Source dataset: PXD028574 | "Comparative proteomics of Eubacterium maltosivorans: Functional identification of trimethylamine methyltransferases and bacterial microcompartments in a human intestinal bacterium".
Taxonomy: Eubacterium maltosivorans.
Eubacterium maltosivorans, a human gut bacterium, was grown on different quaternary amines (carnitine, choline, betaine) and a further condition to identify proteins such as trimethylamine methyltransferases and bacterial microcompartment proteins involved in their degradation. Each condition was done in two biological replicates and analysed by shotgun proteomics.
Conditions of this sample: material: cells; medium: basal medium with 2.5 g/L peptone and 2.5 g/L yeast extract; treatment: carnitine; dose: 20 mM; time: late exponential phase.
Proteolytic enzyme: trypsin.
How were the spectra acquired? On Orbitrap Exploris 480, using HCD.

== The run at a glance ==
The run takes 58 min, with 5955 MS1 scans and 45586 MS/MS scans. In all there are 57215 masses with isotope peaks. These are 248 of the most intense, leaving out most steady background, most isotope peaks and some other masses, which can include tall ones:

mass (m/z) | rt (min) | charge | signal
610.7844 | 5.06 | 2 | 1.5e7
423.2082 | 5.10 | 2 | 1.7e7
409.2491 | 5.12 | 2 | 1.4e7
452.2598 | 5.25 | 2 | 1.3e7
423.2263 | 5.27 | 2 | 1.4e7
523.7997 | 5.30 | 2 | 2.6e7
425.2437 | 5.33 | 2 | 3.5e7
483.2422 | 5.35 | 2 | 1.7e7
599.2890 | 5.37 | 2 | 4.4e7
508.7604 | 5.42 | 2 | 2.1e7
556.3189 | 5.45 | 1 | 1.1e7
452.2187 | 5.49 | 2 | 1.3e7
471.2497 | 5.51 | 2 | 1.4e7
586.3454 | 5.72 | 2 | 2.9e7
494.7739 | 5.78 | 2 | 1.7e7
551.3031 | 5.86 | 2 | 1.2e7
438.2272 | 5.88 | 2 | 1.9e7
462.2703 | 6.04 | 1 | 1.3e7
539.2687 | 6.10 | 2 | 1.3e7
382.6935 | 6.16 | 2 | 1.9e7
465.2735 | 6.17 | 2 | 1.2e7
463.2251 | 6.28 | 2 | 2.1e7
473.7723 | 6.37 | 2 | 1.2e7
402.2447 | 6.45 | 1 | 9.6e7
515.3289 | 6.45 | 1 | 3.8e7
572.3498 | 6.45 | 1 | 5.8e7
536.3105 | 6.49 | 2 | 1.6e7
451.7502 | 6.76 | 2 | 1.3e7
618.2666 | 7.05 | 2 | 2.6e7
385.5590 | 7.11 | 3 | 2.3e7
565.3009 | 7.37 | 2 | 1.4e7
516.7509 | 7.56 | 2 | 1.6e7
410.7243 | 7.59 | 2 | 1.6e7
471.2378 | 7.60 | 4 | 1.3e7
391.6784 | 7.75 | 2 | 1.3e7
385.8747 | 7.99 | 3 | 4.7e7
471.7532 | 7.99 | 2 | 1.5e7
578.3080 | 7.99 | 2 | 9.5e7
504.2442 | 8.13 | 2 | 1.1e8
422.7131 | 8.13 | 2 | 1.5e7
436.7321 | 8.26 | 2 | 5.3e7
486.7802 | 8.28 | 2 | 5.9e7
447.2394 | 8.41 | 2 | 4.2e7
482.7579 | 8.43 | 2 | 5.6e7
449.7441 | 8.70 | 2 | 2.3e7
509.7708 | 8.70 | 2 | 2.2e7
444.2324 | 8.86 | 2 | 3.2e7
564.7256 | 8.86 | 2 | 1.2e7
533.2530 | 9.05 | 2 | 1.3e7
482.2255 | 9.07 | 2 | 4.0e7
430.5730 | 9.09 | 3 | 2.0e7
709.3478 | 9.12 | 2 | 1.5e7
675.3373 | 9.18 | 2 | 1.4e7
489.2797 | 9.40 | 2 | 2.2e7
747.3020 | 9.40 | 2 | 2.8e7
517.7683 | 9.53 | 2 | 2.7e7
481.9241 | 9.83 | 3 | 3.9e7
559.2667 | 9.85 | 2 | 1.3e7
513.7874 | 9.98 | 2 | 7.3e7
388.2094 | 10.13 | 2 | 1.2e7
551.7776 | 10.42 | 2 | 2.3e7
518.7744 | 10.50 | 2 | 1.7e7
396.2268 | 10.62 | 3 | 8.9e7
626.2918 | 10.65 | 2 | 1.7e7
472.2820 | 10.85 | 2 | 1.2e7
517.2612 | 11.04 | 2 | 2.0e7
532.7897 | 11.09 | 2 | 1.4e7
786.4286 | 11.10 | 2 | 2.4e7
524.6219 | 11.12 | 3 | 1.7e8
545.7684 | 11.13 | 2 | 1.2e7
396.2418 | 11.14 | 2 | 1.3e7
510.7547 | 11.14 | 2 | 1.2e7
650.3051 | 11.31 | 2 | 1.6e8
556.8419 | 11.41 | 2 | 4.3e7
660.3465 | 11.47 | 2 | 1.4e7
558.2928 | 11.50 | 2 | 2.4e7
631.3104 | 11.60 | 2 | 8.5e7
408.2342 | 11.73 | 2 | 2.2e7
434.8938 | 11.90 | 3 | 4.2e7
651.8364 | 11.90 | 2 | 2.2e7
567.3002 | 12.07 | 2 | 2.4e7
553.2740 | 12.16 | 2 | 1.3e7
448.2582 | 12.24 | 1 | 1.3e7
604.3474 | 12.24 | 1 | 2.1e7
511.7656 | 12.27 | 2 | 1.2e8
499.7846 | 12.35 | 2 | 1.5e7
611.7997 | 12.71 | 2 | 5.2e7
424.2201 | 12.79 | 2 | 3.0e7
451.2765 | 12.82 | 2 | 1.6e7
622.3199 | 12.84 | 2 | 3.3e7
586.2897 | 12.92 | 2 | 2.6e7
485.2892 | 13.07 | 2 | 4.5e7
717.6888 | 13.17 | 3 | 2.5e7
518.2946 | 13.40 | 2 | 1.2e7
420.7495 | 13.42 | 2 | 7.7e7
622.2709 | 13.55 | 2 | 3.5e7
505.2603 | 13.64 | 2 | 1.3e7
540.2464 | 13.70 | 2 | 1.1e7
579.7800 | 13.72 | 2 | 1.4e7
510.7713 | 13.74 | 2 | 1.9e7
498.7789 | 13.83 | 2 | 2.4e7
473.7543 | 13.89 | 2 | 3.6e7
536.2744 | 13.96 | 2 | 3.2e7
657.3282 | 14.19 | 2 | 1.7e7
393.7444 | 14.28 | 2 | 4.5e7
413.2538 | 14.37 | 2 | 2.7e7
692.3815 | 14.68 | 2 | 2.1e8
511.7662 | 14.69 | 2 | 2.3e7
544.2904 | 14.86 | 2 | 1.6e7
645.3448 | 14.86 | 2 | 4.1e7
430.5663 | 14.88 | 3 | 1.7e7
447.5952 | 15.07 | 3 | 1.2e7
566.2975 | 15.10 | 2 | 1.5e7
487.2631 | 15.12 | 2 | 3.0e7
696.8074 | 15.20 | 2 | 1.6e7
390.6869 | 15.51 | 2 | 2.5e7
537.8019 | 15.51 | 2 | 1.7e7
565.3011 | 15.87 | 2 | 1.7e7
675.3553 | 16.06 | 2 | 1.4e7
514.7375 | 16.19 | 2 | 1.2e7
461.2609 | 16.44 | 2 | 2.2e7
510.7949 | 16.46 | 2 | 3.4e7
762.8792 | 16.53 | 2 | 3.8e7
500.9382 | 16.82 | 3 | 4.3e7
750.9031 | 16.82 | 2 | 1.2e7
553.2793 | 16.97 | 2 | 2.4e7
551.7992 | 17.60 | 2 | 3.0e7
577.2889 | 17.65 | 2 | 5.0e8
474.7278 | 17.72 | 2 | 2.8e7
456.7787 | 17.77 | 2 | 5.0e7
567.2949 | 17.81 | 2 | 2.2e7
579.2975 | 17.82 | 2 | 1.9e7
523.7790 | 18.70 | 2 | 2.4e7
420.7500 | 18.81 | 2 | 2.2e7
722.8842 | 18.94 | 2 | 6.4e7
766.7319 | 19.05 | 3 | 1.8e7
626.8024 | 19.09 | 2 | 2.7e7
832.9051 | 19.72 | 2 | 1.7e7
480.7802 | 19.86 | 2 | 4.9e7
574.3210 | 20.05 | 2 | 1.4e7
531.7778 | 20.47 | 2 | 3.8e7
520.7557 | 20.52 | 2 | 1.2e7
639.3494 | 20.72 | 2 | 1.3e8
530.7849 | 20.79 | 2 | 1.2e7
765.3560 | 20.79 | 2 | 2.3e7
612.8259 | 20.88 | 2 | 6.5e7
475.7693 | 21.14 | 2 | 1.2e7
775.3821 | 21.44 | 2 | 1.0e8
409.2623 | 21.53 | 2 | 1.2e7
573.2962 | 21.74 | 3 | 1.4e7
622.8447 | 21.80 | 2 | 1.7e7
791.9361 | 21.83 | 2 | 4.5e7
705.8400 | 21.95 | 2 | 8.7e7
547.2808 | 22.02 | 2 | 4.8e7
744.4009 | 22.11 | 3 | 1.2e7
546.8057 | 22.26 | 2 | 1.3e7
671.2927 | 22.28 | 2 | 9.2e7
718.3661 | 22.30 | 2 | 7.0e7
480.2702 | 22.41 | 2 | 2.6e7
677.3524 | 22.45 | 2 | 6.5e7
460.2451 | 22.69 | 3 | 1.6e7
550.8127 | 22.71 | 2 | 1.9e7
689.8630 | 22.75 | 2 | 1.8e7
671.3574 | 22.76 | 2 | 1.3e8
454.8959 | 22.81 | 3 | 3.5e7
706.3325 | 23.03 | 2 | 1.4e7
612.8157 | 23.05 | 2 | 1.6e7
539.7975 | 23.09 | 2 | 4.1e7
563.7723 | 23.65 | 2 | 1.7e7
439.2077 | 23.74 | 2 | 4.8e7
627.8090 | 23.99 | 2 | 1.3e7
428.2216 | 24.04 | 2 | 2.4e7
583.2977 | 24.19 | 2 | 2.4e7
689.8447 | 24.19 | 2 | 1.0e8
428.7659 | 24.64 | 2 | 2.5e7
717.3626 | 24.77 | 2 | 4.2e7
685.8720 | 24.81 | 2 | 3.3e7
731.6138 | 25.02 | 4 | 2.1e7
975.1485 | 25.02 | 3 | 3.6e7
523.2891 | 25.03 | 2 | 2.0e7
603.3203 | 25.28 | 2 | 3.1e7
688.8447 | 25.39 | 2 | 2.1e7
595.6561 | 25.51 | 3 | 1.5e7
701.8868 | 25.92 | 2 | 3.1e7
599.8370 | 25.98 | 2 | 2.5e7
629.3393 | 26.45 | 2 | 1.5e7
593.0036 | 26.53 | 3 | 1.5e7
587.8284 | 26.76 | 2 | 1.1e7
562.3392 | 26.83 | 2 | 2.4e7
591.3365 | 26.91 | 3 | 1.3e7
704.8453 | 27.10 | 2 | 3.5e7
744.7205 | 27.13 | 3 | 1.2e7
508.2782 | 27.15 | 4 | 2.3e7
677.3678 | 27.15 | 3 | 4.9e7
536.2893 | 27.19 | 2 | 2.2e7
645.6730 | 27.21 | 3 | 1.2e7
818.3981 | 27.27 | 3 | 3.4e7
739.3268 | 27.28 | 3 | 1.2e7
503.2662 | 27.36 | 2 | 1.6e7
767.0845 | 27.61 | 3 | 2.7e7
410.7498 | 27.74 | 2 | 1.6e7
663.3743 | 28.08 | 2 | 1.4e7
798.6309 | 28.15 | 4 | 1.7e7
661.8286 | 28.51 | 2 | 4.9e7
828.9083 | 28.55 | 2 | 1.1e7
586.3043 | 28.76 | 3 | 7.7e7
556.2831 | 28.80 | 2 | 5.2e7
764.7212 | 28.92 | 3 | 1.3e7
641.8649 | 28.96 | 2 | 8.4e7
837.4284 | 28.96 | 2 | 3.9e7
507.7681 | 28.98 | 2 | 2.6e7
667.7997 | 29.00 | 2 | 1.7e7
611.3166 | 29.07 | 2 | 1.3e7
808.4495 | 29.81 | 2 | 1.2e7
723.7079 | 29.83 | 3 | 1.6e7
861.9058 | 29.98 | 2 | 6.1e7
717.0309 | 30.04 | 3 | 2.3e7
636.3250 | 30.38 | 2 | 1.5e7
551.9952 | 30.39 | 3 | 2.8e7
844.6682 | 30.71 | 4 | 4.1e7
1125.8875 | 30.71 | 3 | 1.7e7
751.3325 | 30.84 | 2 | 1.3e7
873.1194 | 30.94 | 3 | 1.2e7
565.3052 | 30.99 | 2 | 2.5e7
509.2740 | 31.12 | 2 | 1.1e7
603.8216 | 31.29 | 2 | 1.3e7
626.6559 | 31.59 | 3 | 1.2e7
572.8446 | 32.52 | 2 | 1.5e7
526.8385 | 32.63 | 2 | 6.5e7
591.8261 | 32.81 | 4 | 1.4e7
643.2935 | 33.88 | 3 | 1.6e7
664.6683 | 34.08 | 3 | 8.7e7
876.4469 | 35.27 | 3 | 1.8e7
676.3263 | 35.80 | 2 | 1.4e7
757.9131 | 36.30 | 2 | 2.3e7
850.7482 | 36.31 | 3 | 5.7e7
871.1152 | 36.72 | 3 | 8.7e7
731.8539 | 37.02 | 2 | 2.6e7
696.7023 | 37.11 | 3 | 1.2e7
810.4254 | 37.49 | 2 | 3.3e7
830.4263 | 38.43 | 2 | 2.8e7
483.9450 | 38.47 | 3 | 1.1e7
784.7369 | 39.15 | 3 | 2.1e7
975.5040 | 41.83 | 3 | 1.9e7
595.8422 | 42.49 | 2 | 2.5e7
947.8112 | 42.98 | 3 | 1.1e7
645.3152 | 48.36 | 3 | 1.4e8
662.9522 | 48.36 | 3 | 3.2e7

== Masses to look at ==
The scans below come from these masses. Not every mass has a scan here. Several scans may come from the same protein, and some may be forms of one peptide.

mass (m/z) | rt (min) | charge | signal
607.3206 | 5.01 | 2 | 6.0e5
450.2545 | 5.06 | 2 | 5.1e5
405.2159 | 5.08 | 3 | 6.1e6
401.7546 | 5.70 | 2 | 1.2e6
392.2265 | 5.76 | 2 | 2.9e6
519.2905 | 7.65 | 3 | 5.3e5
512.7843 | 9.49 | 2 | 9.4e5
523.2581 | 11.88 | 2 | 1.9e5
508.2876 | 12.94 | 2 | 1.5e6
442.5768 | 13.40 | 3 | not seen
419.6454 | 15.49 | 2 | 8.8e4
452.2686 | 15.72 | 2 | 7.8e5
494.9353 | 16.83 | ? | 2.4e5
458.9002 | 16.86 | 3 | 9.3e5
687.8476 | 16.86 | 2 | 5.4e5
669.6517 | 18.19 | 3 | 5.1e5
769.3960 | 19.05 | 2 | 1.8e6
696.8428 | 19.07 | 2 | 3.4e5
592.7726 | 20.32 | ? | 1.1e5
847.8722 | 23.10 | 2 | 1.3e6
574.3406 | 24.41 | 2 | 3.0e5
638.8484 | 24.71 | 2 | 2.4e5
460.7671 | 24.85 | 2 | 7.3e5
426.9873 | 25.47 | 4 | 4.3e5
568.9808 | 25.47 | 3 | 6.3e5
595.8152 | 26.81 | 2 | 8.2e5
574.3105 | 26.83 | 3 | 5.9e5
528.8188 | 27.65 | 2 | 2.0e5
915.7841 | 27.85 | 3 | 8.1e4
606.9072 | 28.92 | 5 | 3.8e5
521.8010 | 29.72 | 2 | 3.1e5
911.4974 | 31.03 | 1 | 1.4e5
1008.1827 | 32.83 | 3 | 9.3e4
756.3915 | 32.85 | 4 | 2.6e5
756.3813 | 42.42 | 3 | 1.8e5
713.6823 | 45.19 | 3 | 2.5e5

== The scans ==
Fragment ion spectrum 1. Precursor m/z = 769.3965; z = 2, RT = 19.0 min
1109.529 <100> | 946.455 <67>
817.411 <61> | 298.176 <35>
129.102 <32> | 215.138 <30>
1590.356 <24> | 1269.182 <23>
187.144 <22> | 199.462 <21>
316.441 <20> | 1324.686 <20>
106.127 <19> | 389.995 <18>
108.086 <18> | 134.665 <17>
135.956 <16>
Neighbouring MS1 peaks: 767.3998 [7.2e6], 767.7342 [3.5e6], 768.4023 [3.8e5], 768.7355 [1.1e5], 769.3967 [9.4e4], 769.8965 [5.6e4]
Call: ITTIYEGTNEIQR, 0.90
Protein: Acyl-CoA dehydrogenase (CPZ25_000965, A0A4V1GLI8)
Identified fragments:
m/z 187.144: a2
m/z 215.138: b2
m/z 298.176: b3-H2O
m/z 817.411: y7
m/z 946.455: y8
m/z 1109.529: y9

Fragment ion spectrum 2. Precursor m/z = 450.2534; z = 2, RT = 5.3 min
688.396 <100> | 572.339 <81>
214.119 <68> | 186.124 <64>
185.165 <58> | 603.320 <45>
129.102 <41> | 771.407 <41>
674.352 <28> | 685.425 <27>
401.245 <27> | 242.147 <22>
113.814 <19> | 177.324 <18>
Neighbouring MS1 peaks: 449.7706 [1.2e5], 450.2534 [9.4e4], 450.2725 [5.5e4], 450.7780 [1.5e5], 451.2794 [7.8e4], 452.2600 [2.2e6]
Call: KPAPEMVK, 0.90
Protein: Acyl-CoA dehydrogenase (CPZ25_000965, A0A4V1GLI8)
Identified fragments:
m/z 129.102: y1-H2O
m/z 603.320: y5
m/z 674.352: y6
m/z 771.407: y7

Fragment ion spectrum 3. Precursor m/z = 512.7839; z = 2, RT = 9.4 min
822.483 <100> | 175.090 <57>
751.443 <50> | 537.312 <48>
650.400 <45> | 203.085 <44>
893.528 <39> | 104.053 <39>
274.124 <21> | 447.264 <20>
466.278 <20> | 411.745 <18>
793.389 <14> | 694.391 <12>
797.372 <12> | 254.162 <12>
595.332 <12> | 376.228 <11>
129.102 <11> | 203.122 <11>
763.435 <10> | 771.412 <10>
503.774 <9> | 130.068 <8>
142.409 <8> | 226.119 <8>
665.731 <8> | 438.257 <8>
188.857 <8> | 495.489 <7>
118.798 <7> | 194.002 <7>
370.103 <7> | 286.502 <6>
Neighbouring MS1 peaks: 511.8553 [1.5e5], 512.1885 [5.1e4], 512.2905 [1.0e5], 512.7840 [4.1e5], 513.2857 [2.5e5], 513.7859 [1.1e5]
Call: MAATLAYRK, 0.99
Protein: Elongation factor G (fusA, A0A4P9CBN8)
Identified fragments:
m/z 104.053: Imm-M
m/z 129.102: y1-H2O
m/z 175.090: a2
m/z 203.085: b2
m/z 274.124: b3
m/z 376.228: y6++
m/z 411.745: y7++
m/z 438.257: y8-H2O++
m/z 447.264: y8++
m/z 466.278: y3
m/z 503.774: parent-H2O++
m/z 537.312: y4
m/z 650.400: y5
m/z 751.443: y6
m/z 822.483: y7
m/z 893.528: y8

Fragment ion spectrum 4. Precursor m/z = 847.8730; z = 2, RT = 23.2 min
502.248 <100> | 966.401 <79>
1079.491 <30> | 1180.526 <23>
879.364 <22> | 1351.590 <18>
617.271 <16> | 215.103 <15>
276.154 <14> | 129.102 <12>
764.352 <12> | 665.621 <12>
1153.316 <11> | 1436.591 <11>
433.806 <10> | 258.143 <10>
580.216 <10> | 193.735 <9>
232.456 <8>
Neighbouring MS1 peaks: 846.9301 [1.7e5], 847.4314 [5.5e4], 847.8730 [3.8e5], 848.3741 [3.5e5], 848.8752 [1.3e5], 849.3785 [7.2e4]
Call: VDEGNTLSDFDPEEK, 0.99
Protein: Elongation factor G (fusA, A0A4P9CBN8)
Identified fragments:
m/z 129.102: y1-H2O
m/z 215.103: b2
m/z 258.143: y2-H2O
m/z 276.154: y2
m/z 502.248: y4
m/z 617.271: y5
m/z 764.352: y6
m/z 879.364: y7
m/z 966.401: y8
m/z 1079.491: y9
m/z 1180.526: y10
m/z 1351.590: y12

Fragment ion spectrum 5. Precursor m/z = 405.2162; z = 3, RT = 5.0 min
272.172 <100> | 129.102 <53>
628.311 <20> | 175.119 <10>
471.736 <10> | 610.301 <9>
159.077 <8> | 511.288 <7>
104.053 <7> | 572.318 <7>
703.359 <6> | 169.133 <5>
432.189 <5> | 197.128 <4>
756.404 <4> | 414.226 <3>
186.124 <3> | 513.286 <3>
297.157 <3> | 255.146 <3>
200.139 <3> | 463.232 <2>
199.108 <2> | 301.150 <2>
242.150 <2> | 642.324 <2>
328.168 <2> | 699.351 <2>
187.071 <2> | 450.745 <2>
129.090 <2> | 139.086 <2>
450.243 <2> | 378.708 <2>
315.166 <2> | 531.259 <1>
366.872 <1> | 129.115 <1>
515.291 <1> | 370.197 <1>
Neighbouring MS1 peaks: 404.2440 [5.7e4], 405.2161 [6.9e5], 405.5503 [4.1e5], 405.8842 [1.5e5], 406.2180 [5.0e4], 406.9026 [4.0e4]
Call: DAKPVMGKDPR, 0.99
Protein: Elongation factor G (fusA, A0A4P9CBN8)
Identified fragments:
m/z 104.053: Imm-M
m/z 129.115: Imm-R
m/z 159.077: a2
m/z 169.133: internal PV-CO
m/z 175.119: y1
m/z 186.124: internal GK
m/z 187.071: b2
m/z 197.128: internal PV
m/z 200.139: internal AK
m/z 255.146: y2-NH3
m/z 272.172: y2
m/z 297.157: b3-H2O
m/z 301.150: internal GKD
m/z 315.166: b3
m/z 328.168: internal PVM
m/z 366.872: y10+++
m/z 414.226: b8++
m/z 432.189: internal MGKD
m/z 450.243: y8++
m/z 450.745: y8++ isotope
m/z 463.232: b9-NH3++
m/z 471.736: b9++
m/z 511.288: b5
m/z 513.286: internal PVMGK
m/z 515.291: y4
m/z 572.318: y5
m/z 628.311: internal PVMGKD
m/z 642.324: b6
m/z 699.351: b7
m/z 703.359: y6

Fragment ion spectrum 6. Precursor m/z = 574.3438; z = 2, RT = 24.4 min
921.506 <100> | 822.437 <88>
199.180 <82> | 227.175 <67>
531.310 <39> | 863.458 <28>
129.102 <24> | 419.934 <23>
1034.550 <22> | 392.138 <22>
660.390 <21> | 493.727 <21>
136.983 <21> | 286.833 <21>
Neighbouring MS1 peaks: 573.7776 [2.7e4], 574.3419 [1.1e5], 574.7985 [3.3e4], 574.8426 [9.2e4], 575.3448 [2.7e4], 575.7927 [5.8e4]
Call: LLVYQAAELK, 0.90
Protein: Acyl-CoA dehydrogenase (CPZ25_000965, A0A4V1GLI8)
Identified fragments:
m/z 129.102: y1-H2O
m/z 199.180: a2
m/z 227.175: b2
m/z 531.310: y5
m/z 822.437: y7
m/z 921.506: y8

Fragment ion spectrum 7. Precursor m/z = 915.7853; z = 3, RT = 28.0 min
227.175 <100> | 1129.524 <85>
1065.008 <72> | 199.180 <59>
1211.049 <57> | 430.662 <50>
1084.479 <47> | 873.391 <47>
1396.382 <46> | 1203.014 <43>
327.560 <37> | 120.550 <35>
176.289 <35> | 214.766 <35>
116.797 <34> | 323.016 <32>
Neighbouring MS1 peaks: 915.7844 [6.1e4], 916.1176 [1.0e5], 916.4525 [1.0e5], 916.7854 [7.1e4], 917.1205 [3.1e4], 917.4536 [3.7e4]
Call: LLVYQAAELKEHHEPYGMESAMAK, 0.60; alternatively something else, 0.40
Protein: Acyl-CoA dehydrogenase (CPZ25_000965, A0A4V1GLI8), if the peptide is right
Identified fragments:
m/z 199.180: a2
m/z 227.175: b2
m/z 1065.008: y19++
m/z 1084.479: y10

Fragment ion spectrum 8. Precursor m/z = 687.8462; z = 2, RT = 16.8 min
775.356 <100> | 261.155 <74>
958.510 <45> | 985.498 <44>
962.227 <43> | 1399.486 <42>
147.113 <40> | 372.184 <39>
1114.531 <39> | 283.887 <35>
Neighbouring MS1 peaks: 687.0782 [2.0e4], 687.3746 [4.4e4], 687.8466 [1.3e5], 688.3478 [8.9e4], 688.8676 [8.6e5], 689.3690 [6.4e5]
Call: GRIMGMEPIEGGK, 0.90
Protein: Elongation factor G (fusA, A0A4P9CBN8)
Identified fragments:
m/z 147.113: y1
m/z 261.155: y3
m/z 372.184: y4-H2O
m/z 775.356: b7
m/z 985.498: b9
m/z 1114.531: b10

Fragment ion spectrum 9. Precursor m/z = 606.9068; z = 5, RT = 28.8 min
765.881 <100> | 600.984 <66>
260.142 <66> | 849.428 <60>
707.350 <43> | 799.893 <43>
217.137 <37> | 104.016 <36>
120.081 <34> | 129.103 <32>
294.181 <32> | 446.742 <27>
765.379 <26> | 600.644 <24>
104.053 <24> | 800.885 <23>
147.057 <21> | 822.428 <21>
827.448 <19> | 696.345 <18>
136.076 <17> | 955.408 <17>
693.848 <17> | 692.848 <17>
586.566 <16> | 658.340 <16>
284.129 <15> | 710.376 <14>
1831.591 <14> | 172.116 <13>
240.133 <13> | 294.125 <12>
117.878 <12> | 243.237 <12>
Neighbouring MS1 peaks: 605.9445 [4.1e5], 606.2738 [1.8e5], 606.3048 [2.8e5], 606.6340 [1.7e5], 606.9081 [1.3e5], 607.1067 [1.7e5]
Call: MLQQGTKAPDFTLPDKDNHPVSLSDFK picked at isotope +1, 0.60; alternatively something else, 0.40
Protein: thioredoxin-dependent peroxiredoxin (CPZ25_019545, A0A4P9CCP9), if the peptide is right
Identified fragments:
m/z 104.053: Imm-M
m/z 120.081: Imm-F
m/z 129.103: y1-H2O
m/z 217.137: a2
m/z 294.181: y2
m/z 446.742: y8++
m/z 693.848: y12++
m/z 696.345: y6
m/z 799.893: y14++

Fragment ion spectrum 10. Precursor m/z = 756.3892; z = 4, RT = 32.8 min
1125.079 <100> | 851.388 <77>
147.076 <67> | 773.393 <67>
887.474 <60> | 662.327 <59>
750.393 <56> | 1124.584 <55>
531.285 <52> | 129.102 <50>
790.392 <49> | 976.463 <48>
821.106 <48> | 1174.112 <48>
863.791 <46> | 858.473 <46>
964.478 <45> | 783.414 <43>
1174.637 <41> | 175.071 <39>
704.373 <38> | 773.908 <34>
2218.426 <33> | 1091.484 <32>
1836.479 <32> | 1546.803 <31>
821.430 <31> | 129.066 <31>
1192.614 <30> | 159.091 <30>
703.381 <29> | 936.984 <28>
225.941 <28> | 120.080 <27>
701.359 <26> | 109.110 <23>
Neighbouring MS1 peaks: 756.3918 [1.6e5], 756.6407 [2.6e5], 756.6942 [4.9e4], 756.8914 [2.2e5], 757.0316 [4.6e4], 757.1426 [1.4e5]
Call: SSSTAELVFNDVKVPKENLLGEEGQGFK, 0.90
Protein: Acyl-CoA dehydrogenase (CPZ25_000965, A0A4V1GLI8)
Identified fragments:
m/z 120.080: Imm-F
m/z 129.102: y1-H2O
m/z 147.076: a2
m/z 175.071: b2
m/z 773.393: y14++
m/z 851.388: y8
m/z 863.791: y23+++
m/z 887.474: y24+++
m/z 964.478: y9
m/z 1124.584: y20++
m/z 1125.079: y20++ isotope
m/z 1174.112: y21++

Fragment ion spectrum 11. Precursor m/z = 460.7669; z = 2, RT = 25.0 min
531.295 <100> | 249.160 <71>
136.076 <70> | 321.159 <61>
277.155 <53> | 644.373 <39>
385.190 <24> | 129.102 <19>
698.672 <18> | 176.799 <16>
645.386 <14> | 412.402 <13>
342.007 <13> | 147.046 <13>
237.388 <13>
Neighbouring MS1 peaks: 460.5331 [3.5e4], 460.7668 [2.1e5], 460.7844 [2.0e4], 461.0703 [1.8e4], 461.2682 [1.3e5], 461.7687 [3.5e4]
Call: YLIPLC(+71.04)K, 0.70; alternatively something else, 0.30
Protein: Acyl-CoA dehydrogenase (CPZ25_000965, A0A4V1GLI8), if the peptide is right
Identified fragments:
m/z 129.102: y1-H2O
m/z 136.076: Imm-Y
m/z 249.160: a2
m/z 277.155: b2
m/z 321.159: y2
m/z 385.190: internal PLC(+71.04)
m/z 531.295: y4
m/z 644.373: y5

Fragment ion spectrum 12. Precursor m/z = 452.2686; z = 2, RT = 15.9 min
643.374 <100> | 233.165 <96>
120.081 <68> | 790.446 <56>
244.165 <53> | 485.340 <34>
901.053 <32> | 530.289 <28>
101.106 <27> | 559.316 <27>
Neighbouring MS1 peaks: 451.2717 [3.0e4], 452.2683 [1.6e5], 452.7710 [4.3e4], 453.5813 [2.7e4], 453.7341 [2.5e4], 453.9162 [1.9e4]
Call: IFITNAPK, 0.99
Protein: Acyl-CoA dehydrogenase (CPZ25_000965, A0A4V1GLI8)
Identified fragments:
m/z 101.106: Imm-K
m/z 120.081: Imm-F
m/z 233.165: a2
m/z 244.165: y2
m/z 530.289: y5
m/z 643.374: y6
m/z 790.446: y7

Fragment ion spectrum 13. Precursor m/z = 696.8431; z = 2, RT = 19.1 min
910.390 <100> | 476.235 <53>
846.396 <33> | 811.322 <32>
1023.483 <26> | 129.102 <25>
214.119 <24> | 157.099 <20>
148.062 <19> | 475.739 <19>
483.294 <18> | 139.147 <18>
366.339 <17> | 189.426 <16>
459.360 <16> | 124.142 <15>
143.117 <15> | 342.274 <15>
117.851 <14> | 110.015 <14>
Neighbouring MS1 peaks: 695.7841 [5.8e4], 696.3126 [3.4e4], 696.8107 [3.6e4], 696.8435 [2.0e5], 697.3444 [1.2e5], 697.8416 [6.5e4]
Call: GVVNIVDM(+15.99)TGSER, 0.90
Protein: Elongation factor G (fusA, A0A4P9CBN8)
Identified fragments:
m/z 129.102: a2
m/z 157.099: b2
m/z 214.119: internal VN
m/z 483.294: b5
m/z 811.322: y7
m/z 846.396: y8-CH4SO
m/z 910.390: y8
m/z 1023.483: y9

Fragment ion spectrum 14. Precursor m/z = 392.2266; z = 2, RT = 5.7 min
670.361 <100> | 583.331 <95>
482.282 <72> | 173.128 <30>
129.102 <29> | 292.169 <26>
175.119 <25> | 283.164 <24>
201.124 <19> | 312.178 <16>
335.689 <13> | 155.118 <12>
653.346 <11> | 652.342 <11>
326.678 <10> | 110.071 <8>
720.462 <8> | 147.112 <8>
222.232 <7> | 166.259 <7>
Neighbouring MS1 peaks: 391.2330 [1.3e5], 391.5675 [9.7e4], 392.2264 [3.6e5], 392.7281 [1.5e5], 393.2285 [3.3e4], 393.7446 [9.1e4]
Call: LSTGLHR, 0.98
Protein: Elongation factor G (fusA, A0A4P9CBN8)
Identified fragments:
m/z 110.071: Imm-H
m/z 173.128: a2
m/z 175.119: y1
m/z 201.124: b2
m/z 283.164: y5-H2O++
m/z 292.169: y5++
m/z 312.178: y2
m/z 326.678: y6-H2O++
m/z 335.689: y6++
m/z 482.282: y4
m/z 583.331: y5
m/z 653.346: y6-NH3
m/z 670.361: y6

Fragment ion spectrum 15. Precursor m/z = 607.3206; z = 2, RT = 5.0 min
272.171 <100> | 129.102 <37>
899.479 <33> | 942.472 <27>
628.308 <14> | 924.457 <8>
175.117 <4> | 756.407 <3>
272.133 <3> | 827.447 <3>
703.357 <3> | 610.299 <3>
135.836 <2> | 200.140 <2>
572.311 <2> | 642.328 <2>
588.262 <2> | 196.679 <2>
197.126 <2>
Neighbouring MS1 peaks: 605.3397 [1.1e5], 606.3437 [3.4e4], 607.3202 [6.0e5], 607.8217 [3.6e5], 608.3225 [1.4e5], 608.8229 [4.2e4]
Same neutral mass as scan 5, in a different charge state and at about the same time. Shared peaks include scan 5's b6, y1, y2, y5 and y6.
Call: DAKPVMGKDPR, 0.99
Protein: Elongation factor G (fusA, A0A4P9CBN8)
Identified fragments:
m/z 175.117: y1
m/z 197.126: internal PV
m/z 200.140: internal AK
m/z 272.171: y2
m/z 572.311: y5
m/z 628.308: internal PVMGKD
m/z 642.328: b6
m/z 703.357: y6
m/z 827.447: b8
m/z 899.479: y8
m/z 924.457: b9-H2O
m/z 942.472: b9

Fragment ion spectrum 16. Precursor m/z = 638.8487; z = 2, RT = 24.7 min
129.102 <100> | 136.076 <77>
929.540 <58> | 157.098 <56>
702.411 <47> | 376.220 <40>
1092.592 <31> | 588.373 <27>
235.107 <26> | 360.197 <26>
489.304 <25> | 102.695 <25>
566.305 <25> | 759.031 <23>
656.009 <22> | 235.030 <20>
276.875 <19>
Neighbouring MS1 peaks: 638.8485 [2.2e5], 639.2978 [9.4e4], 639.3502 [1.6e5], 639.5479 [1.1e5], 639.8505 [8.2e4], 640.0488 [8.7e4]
Call: SPYNLNVLTQK, 0.99
Protein: Histidinol-phosphate aminotransferase (hisC, A0A4P9C8Y7)
Identified fragments:
m/z 129.102: y1-H2O
m/z 136.076: Imm-Y
m/z 157.098: a2
m/z 376.220: y3
m/z 489.304: y4
m/z 588.373: y5
m/z 702.411: y6
m/z 929.540: y8
m/z 1092.592: y9

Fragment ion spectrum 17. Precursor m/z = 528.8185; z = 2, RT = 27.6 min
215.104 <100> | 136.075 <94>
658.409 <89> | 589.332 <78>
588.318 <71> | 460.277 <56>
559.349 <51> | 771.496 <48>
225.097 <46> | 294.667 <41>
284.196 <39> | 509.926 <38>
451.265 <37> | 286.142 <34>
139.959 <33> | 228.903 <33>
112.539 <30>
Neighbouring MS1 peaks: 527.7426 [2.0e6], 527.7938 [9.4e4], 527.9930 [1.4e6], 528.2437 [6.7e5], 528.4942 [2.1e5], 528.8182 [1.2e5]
Call: VDALVVALEK, 0.99
Protein: Acyl-CoA dehydrogenase (CPZ25_000965, A0A4V1GLI8)
Identified fragments:
m/z 215.104: b2
m/z 284.196: internal ALV
m/z 286.142: b3
m/z 460.277: y4
m/z 559.349: y5
m/z 658.409: y6
m/z 771.496: y7

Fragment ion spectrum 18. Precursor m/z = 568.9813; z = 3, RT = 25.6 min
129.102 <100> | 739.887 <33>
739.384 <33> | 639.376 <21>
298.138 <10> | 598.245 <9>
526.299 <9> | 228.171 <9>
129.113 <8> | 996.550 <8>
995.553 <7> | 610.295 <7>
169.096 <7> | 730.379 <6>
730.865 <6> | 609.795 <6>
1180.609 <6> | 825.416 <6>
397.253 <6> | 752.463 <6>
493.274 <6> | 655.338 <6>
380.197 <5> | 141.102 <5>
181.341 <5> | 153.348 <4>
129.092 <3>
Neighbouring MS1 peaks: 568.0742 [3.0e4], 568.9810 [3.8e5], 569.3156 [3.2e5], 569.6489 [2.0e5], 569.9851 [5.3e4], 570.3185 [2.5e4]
Call: VKPAENADQILEHLK, 0.99
Protein: thioredoxin-dependent peroxiredoxin (CPZ25_019545, A0A4P9CCP9)
Identified fragments:
m/z 129.102: y1-H2O
m/z 228.171: b2
m/z 298.138: internal PAE
m/z 397.253: y3
m/z 493.274: internal ILEH
m/z 526.299: y4
m/z 598.245: internal PAENAD
m/z 639.376: y5
m/z 655.338: y11++
m/z 730.379: y13-H2O++
m/z 730.865: y13-NH3++
m/z 739.384: y13++
m/z 739.887: y13++ isotope
m/z 752.463: y6
m/z 825.416: b8
m/z 995.553: y8
m/z 996.550: y8 isotope
m/z 1180.609: y10

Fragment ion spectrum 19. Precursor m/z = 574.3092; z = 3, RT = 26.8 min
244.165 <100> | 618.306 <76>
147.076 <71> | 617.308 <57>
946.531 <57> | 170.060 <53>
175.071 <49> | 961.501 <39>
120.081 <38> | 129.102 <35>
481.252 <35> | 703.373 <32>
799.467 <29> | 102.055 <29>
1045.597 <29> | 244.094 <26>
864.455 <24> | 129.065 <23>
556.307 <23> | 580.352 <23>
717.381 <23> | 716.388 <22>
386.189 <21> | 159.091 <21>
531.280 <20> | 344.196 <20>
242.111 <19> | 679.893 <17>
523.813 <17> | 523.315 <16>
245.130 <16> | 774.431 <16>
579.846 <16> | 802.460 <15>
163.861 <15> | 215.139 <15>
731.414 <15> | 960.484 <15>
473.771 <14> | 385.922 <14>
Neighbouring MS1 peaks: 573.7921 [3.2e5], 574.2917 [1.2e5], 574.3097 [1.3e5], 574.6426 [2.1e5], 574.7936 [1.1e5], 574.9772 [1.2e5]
Call: SSSTAELVFNDVKVPK, 0.90
Protein: Acyl-CoA dehydrogenase (CPZ25_000965, A0A4V1GLI8)
Identified fragments:
m/z 102.055: Imm-E
m/z 120.081: Imm-F
m/z 129.102: y1-H2O
m/z 147.076: a2
m/z 175.071: b2
m/z 244.094: b3-H2O
m/z 244.165: y2
m/z 473.771: y8++
m/z 579.846: y10++
m/z 679.893: y12++
m/z 799.467: y7
m/z 946.531: y8
m/z 1045.597: y9

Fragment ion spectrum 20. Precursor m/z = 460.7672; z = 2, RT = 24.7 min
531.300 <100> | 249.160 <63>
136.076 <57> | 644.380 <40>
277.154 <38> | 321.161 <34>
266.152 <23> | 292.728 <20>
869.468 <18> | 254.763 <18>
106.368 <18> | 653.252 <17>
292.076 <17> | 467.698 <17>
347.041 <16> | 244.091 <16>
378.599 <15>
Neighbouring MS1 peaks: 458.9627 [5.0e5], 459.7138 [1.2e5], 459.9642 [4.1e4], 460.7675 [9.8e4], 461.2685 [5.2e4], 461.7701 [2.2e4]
Call: YLIPLC(+71.04)K, 0.60; alternatively something else, 0.40
Protein: Acyl-CoA dehydrogenase (CPZ25_000965, A0A4V1GLI8), if the peptide is right
Identified fragments:
m/z 136.076: Imm-Y
m/z 249.160: a2
m/z 266.152: y4++
m/z 277.154: b2
m/z 321.161: y2
m/z 531.300: y4
m/z 644.380: y5

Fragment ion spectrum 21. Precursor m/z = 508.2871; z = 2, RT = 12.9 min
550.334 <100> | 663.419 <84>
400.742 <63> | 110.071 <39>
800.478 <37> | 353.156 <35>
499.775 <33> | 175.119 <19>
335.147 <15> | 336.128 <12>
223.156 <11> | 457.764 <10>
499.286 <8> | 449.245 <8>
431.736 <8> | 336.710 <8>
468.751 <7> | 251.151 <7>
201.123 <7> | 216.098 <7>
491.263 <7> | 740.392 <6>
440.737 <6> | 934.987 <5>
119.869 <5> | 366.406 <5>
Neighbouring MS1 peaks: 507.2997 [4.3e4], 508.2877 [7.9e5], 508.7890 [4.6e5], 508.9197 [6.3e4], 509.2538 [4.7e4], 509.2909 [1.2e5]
Call: TNHIYVLR, 0.99
Protein: Elongation factor G (fusA, A0A4P9CBN8)
Identified fragments:
m/z 110.071: Imm-H
m/z 175.119: y1
m/z 216.098: b2
m/z 223.156: internal HI-CO
m/z 251.151: internal HI
m/z 335.147: b3-H2O
m/z 336.128: b3-NH3
m/z 353.156: b3
m/z 400.742: y6++
m/z 457.764: y7++
m/z 499.286: parent-H2O++
m/z 499.775: parent-NH3++
m/z 550.334: y4
m/z 663.419: y5
m/z 800.478: y6

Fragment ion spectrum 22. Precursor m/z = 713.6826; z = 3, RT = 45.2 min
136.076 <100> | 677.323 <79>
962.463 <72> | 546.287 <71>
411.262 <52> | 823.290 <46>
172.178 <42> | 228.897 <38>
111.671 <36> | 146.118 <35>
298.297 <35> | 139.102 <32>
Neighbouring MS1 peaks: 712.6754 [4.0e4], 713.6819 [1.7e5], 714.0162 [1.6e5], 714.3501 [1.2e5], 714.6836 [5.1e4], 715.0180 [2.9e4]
Call: LTITVPEEYMGDIMGDLNK, 0.60; alternatively something else, 0.40
Protein: Elongation factor G (fusA, A0A4P9CBN8), if the peptide is right
Identified fragments:
m/z 136.076: Imm-Y
m/z 411.262: b4-H2O
m/z 546.287: y5
m/z 677.323: y6
m/z 962.463: y9

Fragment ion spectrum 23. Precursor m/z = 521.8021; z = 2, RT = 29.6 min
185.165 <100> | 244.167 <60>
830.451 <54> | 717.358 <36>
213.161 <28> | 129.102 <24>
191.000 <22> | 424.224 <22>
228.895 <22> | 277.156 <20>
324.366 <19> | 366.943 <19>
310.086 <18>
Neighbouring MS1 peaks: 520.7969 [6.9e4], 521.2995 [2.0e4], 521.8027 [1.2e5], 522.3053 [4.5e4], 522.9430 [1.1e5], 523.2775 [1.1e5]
Call: VILYFYPK, 0.90
Protein: thioredoxin-dependent peroxiredoxin (CPZ25_019545, A0A4P9CCP9)
Identified fragments:
m/z 129.102: y1-H2O
m/z 185.165: a2
m/z 213.161: b2
m/z 244.167: y2
m/z 277.156: internal LY
m/z 424.224: internal LYF
m/z 717.358: y5
m/z 830.451: y6

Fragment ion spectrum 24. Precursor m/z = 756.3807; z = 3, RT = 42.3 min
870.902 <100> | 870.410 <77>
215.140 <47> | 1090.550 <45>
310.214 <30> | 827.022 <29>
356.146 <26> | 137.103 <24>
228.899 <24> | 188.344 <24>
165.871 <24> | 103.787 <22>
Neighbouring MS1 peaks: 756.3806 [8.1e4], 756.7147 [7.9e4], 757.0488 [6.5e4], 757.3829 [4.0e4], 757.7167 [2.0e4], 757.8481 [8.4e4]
Call: LTITVPEEYMGDIMGDLNKK, 0.60; alternatively something else, 0.40
Protein: Elongation factor G (fusA, A0A4P9CBN8), if the peptide is right
Identified fragments:
m/z 215.140: b2
m/z 310.214: b3-H2O
m/z 356.146: internal PEE
m/z 870.410: y15++
m/z 1090.550: y10

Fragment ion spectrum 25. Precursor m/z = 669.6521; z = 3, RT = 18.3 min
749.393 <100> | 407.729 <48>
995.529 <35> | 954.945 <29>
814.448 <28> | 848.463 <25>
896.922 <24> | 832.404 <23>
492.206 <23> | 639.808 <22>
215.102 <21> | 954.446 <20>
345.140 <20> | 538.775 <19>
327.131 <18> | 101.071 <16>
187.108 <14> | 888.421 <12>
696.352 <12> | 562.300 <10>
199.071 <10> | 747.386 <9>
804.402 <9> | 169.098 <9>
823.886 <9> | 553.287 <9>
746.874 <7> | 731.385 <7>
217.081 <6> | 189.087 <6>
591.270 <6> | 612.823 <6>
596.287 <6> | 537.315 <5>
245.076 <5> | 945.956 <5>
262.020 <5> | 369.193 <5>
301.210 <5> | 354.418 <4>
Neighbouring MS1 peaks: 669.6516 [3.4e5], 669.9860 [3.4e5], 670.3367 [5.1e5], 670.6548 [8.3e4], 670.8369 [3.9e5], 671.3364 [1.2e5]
Call: VDEGNTLSDFDPEEKRR, 0.99
Protein: Elongation factor G (fusA, A0A4P9CBN8)
Identified fragments:
m/z 187.108: a2
m/z 215.102: b2
m/z 217.081: internal DE-CO
m/z 245.076: internal DE
m/z 407.729: y6++
m/z 538.775: y8++
m/z 596.287: y9++
m/z 639.808: y10++
m/z 696.352: y11++
m/z 746.874: y12++
m/z 814.448: y6
m/z 823.886: y14-NH3++
m/z 832.404: y14++
m/z 888.421: y15-NH3++
m/z 896.922: y15++
m/z 954.446: y16++
m/z 954.945: y16++ isotope

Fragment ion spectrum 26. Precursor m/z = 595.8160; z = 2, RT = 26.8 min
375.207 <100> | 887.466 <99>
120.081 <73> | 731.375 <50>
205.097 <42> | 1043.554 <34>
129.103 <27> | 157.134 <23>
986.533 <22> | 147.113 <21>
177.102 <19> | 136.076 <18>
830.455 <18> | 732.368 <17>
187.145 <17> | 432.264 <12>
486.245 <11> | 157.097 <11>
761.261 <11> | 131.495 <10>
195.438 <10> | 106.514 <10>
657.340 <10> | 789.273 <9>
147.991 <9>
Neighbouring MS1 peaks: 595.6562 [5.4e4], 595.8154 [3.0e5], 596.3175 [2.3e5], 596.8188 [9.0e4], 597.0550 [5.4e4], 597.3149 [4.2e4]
Call: FGVGVNLEPMK, 0.99
Protein: Elongation factor G (fusA, A0A4P9CBN8)
Identified fragments:
m/z 120.081: Imm-F
m/z 129.103: y1-H2O
m/z 147.113: y1
m/z 157.097: internal GV
m/z 177.102: a2
m/z 205.097: b2
m/z 375.207: y3
m/z 731.375: y6
m/z 887.466: y8
m/z 986.533: y9
m/z 1043.554: y10

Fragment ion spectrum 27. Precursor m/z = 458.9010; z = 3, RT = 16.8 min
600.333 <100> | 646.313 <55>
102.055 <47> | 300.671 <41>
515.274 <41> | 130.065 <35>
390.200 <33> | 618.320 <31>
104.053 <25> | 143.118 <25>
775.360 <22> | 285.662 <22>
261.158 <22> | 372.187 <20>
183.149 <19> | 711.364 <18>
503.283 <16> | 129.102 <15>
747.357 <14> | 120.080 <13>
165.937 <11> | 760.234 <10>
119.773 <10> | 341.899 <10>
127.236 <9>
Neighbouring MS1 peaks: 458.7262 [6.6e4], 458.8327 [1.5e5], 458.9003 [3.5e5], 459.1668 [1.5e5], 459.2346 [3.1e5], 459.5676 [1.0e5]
Call: GRIMGMEPIEGGK, 0.99
Protein: Elongation factor G (fusA, A0A4P9CBN8)
Identified fragments:
m/z 102.055: Imm-E
m/z 104.053: Imm-M
m/z 129.102: y1-H2O
m/z 261.158: y3
m/z 300.671: y6++
m/z 372.187: y4-H2O
m/z 390.200: y4
m/z 503.283: y5
m/z 515.274: b5
m/z 600.333: y6
m/z 618.320: a6
m/z 646.313: b6
m/z 711.364: y7-H2O
m/z 775.360: b7

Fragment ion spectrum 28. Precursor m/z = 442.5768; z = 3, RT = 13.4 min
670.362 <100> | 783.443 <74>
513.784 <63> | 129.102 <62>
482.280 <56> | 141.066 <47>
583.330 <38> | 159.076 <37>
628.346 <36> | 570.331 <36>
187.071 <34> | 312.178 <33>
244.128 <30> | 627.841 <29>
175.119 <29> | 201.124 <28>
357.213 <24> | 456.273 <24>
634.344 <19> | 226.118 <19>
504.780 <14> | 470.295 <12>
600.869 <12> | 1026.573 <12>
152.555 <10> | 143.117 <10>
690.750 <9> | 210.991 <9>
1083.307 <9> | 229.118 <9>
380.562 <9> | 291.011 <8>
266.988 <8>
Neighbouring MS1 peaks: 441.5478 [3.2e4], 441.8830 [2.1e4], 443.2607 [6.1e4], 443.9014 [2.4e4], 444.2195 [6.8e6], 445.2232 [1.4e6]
Relative to scan 14, the neutral mass is about 542.27 Da heavier. Shared peaks include that scan's y1, y2, y4, y5 and y6.
Call: ADIDKLSTGLHR, 0.99
Protein: Elongation factor G (fusA, A0A4P9CBN8)
Identified fragments:
m/z 159.076: a2
m/z 175.119: y1
m/z 187.071: b2
m/z 201.124: internal LS
m/z 229.118: internal DI
m/z 244.128: internal DK
m/z 312.178: y2
m/z 357.213: internal IDK
m/z 456.273: y8++
m/z 470.295: internal IDKL
m/z 482.280: y4
m/z 504.780: y9-H2O++
m/z 513.784: y9++
m/z 570.331: y10++
m/z 583.330: y5
m/z 627.841: y11++
m/z 628.346: y11++ isotope
m/z 670.362: y6
m/z 783.443: y7
m/z 1026.573: y9

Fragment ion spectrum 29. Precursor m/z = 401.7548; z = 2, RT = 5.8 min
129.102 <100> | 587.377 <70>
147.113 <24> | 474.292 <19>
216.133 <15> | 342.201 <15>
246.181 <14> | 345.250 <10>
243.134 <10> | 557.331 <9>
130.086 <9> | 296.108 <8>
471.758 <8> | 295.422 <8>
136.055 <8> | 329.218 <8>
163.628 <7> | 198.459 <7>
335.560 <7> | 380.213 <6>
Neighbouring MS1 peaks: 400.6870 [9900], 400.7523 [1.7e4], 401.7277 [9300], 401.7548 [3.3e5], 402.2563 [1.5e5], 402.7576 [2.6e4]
Call: SKIEVVK, 0.99
Protein: Phosphocarrier protein HPr (CPZ25_016910, A0A4P9CBM9)
Identified fragments:
m/z 129.102: y1-H2O
m/z 130.086: y1-NH3
m/z 147.113: y1
m/z 216.133: b2
m/z 243.134: internal IE
m/z 246.181: y2
m/z 329.218: b3
m/z 342.201: internal IEV
m/z 345.250: y3
m/z 474.292: y4
m/z 557.331: b5
m/z 587.377: y5

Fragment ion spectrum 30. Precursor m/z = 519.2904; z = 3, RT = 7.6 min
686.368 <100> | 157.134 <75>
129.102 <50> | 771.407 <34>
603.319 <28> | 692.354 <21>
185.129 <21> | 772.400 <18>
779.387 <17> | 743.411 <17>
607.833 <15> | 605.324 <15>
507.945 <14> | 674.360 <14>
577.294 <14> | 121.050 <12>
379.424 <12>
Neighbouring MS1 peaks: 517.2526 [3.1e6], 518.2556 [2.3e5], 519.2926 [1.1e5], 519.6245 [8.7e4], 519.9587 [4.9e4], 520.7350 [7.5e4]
Compared with scan 2, this peptide measures about 656.36 Da heavier. Recurring here: scan 2's y5, y6 and y7.
Call: ALGTGEKKPAPEMVK, 0.90
Protein: Acyl-CoA dehydrogenase (CPZ25_000965, A0A4V1GLI8)
Identified fragments:
m/z 129.102: y1-H2O
m/z 157.134: a2
m/z 185.129: b2
m/z 603.319: y5
m/z 674.360: y6
m/z 686.368: y13++
m/z 771.407: y7

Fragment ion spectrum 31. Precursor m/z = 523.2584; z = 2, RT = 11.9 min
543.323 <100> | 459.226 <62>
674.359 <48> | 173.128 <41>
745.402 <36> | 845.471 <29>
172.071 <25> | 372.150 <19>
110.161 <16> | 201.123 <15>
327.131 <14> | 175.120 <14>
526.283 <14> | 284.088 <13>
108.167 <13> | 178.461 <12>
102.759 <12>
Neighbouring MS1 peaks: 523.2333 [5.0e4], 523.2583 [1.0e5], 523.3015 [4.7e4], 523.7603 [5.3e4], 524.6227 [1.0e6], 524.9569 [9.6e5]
Call: GNEAMPASIR, 0.99
Protein: Histidinol-phosphate aminotransferase (hisC, A0A4P9C8Y7)
Identified fragments:
m/z 172.071: b2
m/z 173.128: internal SI-CO
m/z 175.120: y1
m/z 201.123: internal SI
m/z 284.088: b3-NH3
m/z 372.150: b4
m/z 543.323: y5
m/z 674.359: y6
m/z 745.402: y7

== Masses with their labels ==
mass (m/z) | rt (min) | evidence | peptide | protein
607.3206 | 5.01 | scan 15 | DAKPVMGKDPR | fusA
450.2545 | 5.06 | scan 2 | KPAPEMVK | Acyl-CoA dehydrogenase (A0A4V1GLI8)
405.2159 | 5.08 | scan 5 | DAKPVMGKDPR | fusA
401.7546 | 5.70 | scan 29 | SKIEVVK | Phosphocarrier protein HPr (A0A4P9CBM9)
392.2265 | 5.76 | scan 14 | LSTGLHR | fusA
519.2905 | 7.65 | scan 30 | ALGTGEKKPAPEMVK | Acyl-CoA dehydrogenase (A0A4V1GLI8)
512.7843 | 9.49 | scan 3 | MAATLAYRK | fusA
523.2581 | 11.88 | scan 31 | GNEAMPASIR | hisC
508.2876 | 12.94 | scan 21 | TNHIYVLR | fusA
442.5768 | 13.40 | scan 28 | ADIDKLSTGLHR | fusA
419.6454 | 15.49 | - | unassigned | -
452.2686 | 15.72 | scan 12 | IFITNAPK | Acyl-CoA dehydrogenase (A0A4V1GLI8)
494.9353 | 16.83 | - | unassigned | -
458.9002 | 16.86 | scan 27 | GRIMGMEPIEGGK | fusA
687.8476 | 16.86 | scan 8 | GRIMGMEPIEGGK | fusA
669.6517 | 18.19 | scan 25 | VDEGNTLSDFDPEEKRR | fusA
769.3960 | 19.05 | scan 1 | ITTIYEGTNEIQR | Acyl-CoA dehydrogenase (A0A4V1GLI8)
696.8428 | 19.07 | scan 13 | GVVNIVDM(+15.99)TGSER | fusA
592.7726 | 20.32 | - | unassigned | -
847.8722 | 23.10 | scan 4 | VDEGNTLSDFDPEEK | fusA
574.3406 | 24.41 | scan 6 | LLVYQAAELK | Acyl-CoA dehydrogenase (A0A4V1GLI8)
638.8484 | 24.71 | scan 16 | SPYNLNVLTQK | hisC
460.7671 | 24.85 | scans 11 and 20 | YLIPLC(+71.04)K (uncertain) | Acyl-CoA dehydrogenase (A0A4V1GLI8), if the peptide is right
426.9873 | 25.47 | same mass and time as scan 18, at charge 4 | VKPAENADQILEHLK | thioredoxin-dependent peroxiredoxin (A0A4P9CCP9)
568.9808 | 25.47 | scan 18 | VKPAENADQILEHLK | thioredoxin-dependent peroxiredoxin (A0A4P9CCP9)
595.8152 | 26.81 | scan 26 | FGVGVNLEPMK | fusA
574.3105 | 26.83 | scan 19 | SSSTAELVFNDVKVPK | Acyl-CoA dehydrogenase (A0A4V1GLI8)
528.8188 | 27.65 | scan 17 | VDALVVALEK | Acyl-CoA dehydrogenase (A0A4V1GLI8)
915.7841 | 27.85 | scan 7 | LLVYQAAELKEHHEPYGMESAMAK (uncertain) | Acyl-CoA dehydrogenase (A0A4V1GLI8), if the peptide is right
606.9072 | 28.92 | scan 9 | MLQQGTKAPDFTLPDKDNHPVSLSDFK picked at isotope +1 (uncertain) | thioredoxin-dependent peroxiredoxin (A0A4P9CCP9), if the peptide is right
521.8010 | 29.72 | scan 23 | VILYFYPK | thioredoxin-dependent peroxiredoxin (A0A4P9CCP9)
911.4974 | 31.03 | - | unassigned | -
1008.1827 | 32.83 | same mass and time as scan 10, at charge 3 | SSSTAELVFNDVKVPKENLLGEEGQGFK | Acyl-CoA dehydrogenase (A0A4V1GLI8)
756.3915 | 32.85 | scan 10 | SSSTAELVFNDVKVPKENLLGEEGQGFK | Acyl-CoA dehydrogenase (A0A4V1GLI8)
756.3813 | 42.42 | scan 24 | LTITVPEEYMGDIMGDLNKK (uncertain) | fusA, if the peptide is right
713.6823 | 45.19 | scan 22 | LTITVPEEYMGDIMGDLNK (uncertain) | fusA, if the peptide is right

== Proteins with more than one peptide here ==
- Scans 1, 2, 6, 10, 12, 17, 19 and 30: 8 peptides of Acyl-CoA dehydrogenase (CPZ25_000965, A0A4V1GLI8). These scans cover residues 155-162, 206-233, 297-306, 358-370, 416-425 and 558-572 of its 640 residues. Scans 7, 11 and 20 may belong here too.
- Scans 3, 4, 5, 8, 13, 14, 15, 21, 25, 26, 27 and 28: 10 peptides of Elongation factor G (fusA, A0A4P9CBN8). These scans cover residues 42-58, 173-185, 279-289, 347-354, 413-424, 464-474, 579-587 and 624-636 of its 694 residues. Scans 22 and 24 may belong here too.
- Scans 16 and 31: 2 peptides of Histidinol-phosphate aminotransferase (hisC, A0A4P9C8Y7). These scans cover residues 239-249 and 321-330 of its 350 residues.
- Scans 18 and 23: 2 peptides of thioredoxin-dependent peroxiredoxin (CPZ25_019545, A0A4P9CCP9). These scans cover residues 31-38 and 137-151 of its 154 residues. Scan 9 may belong here too.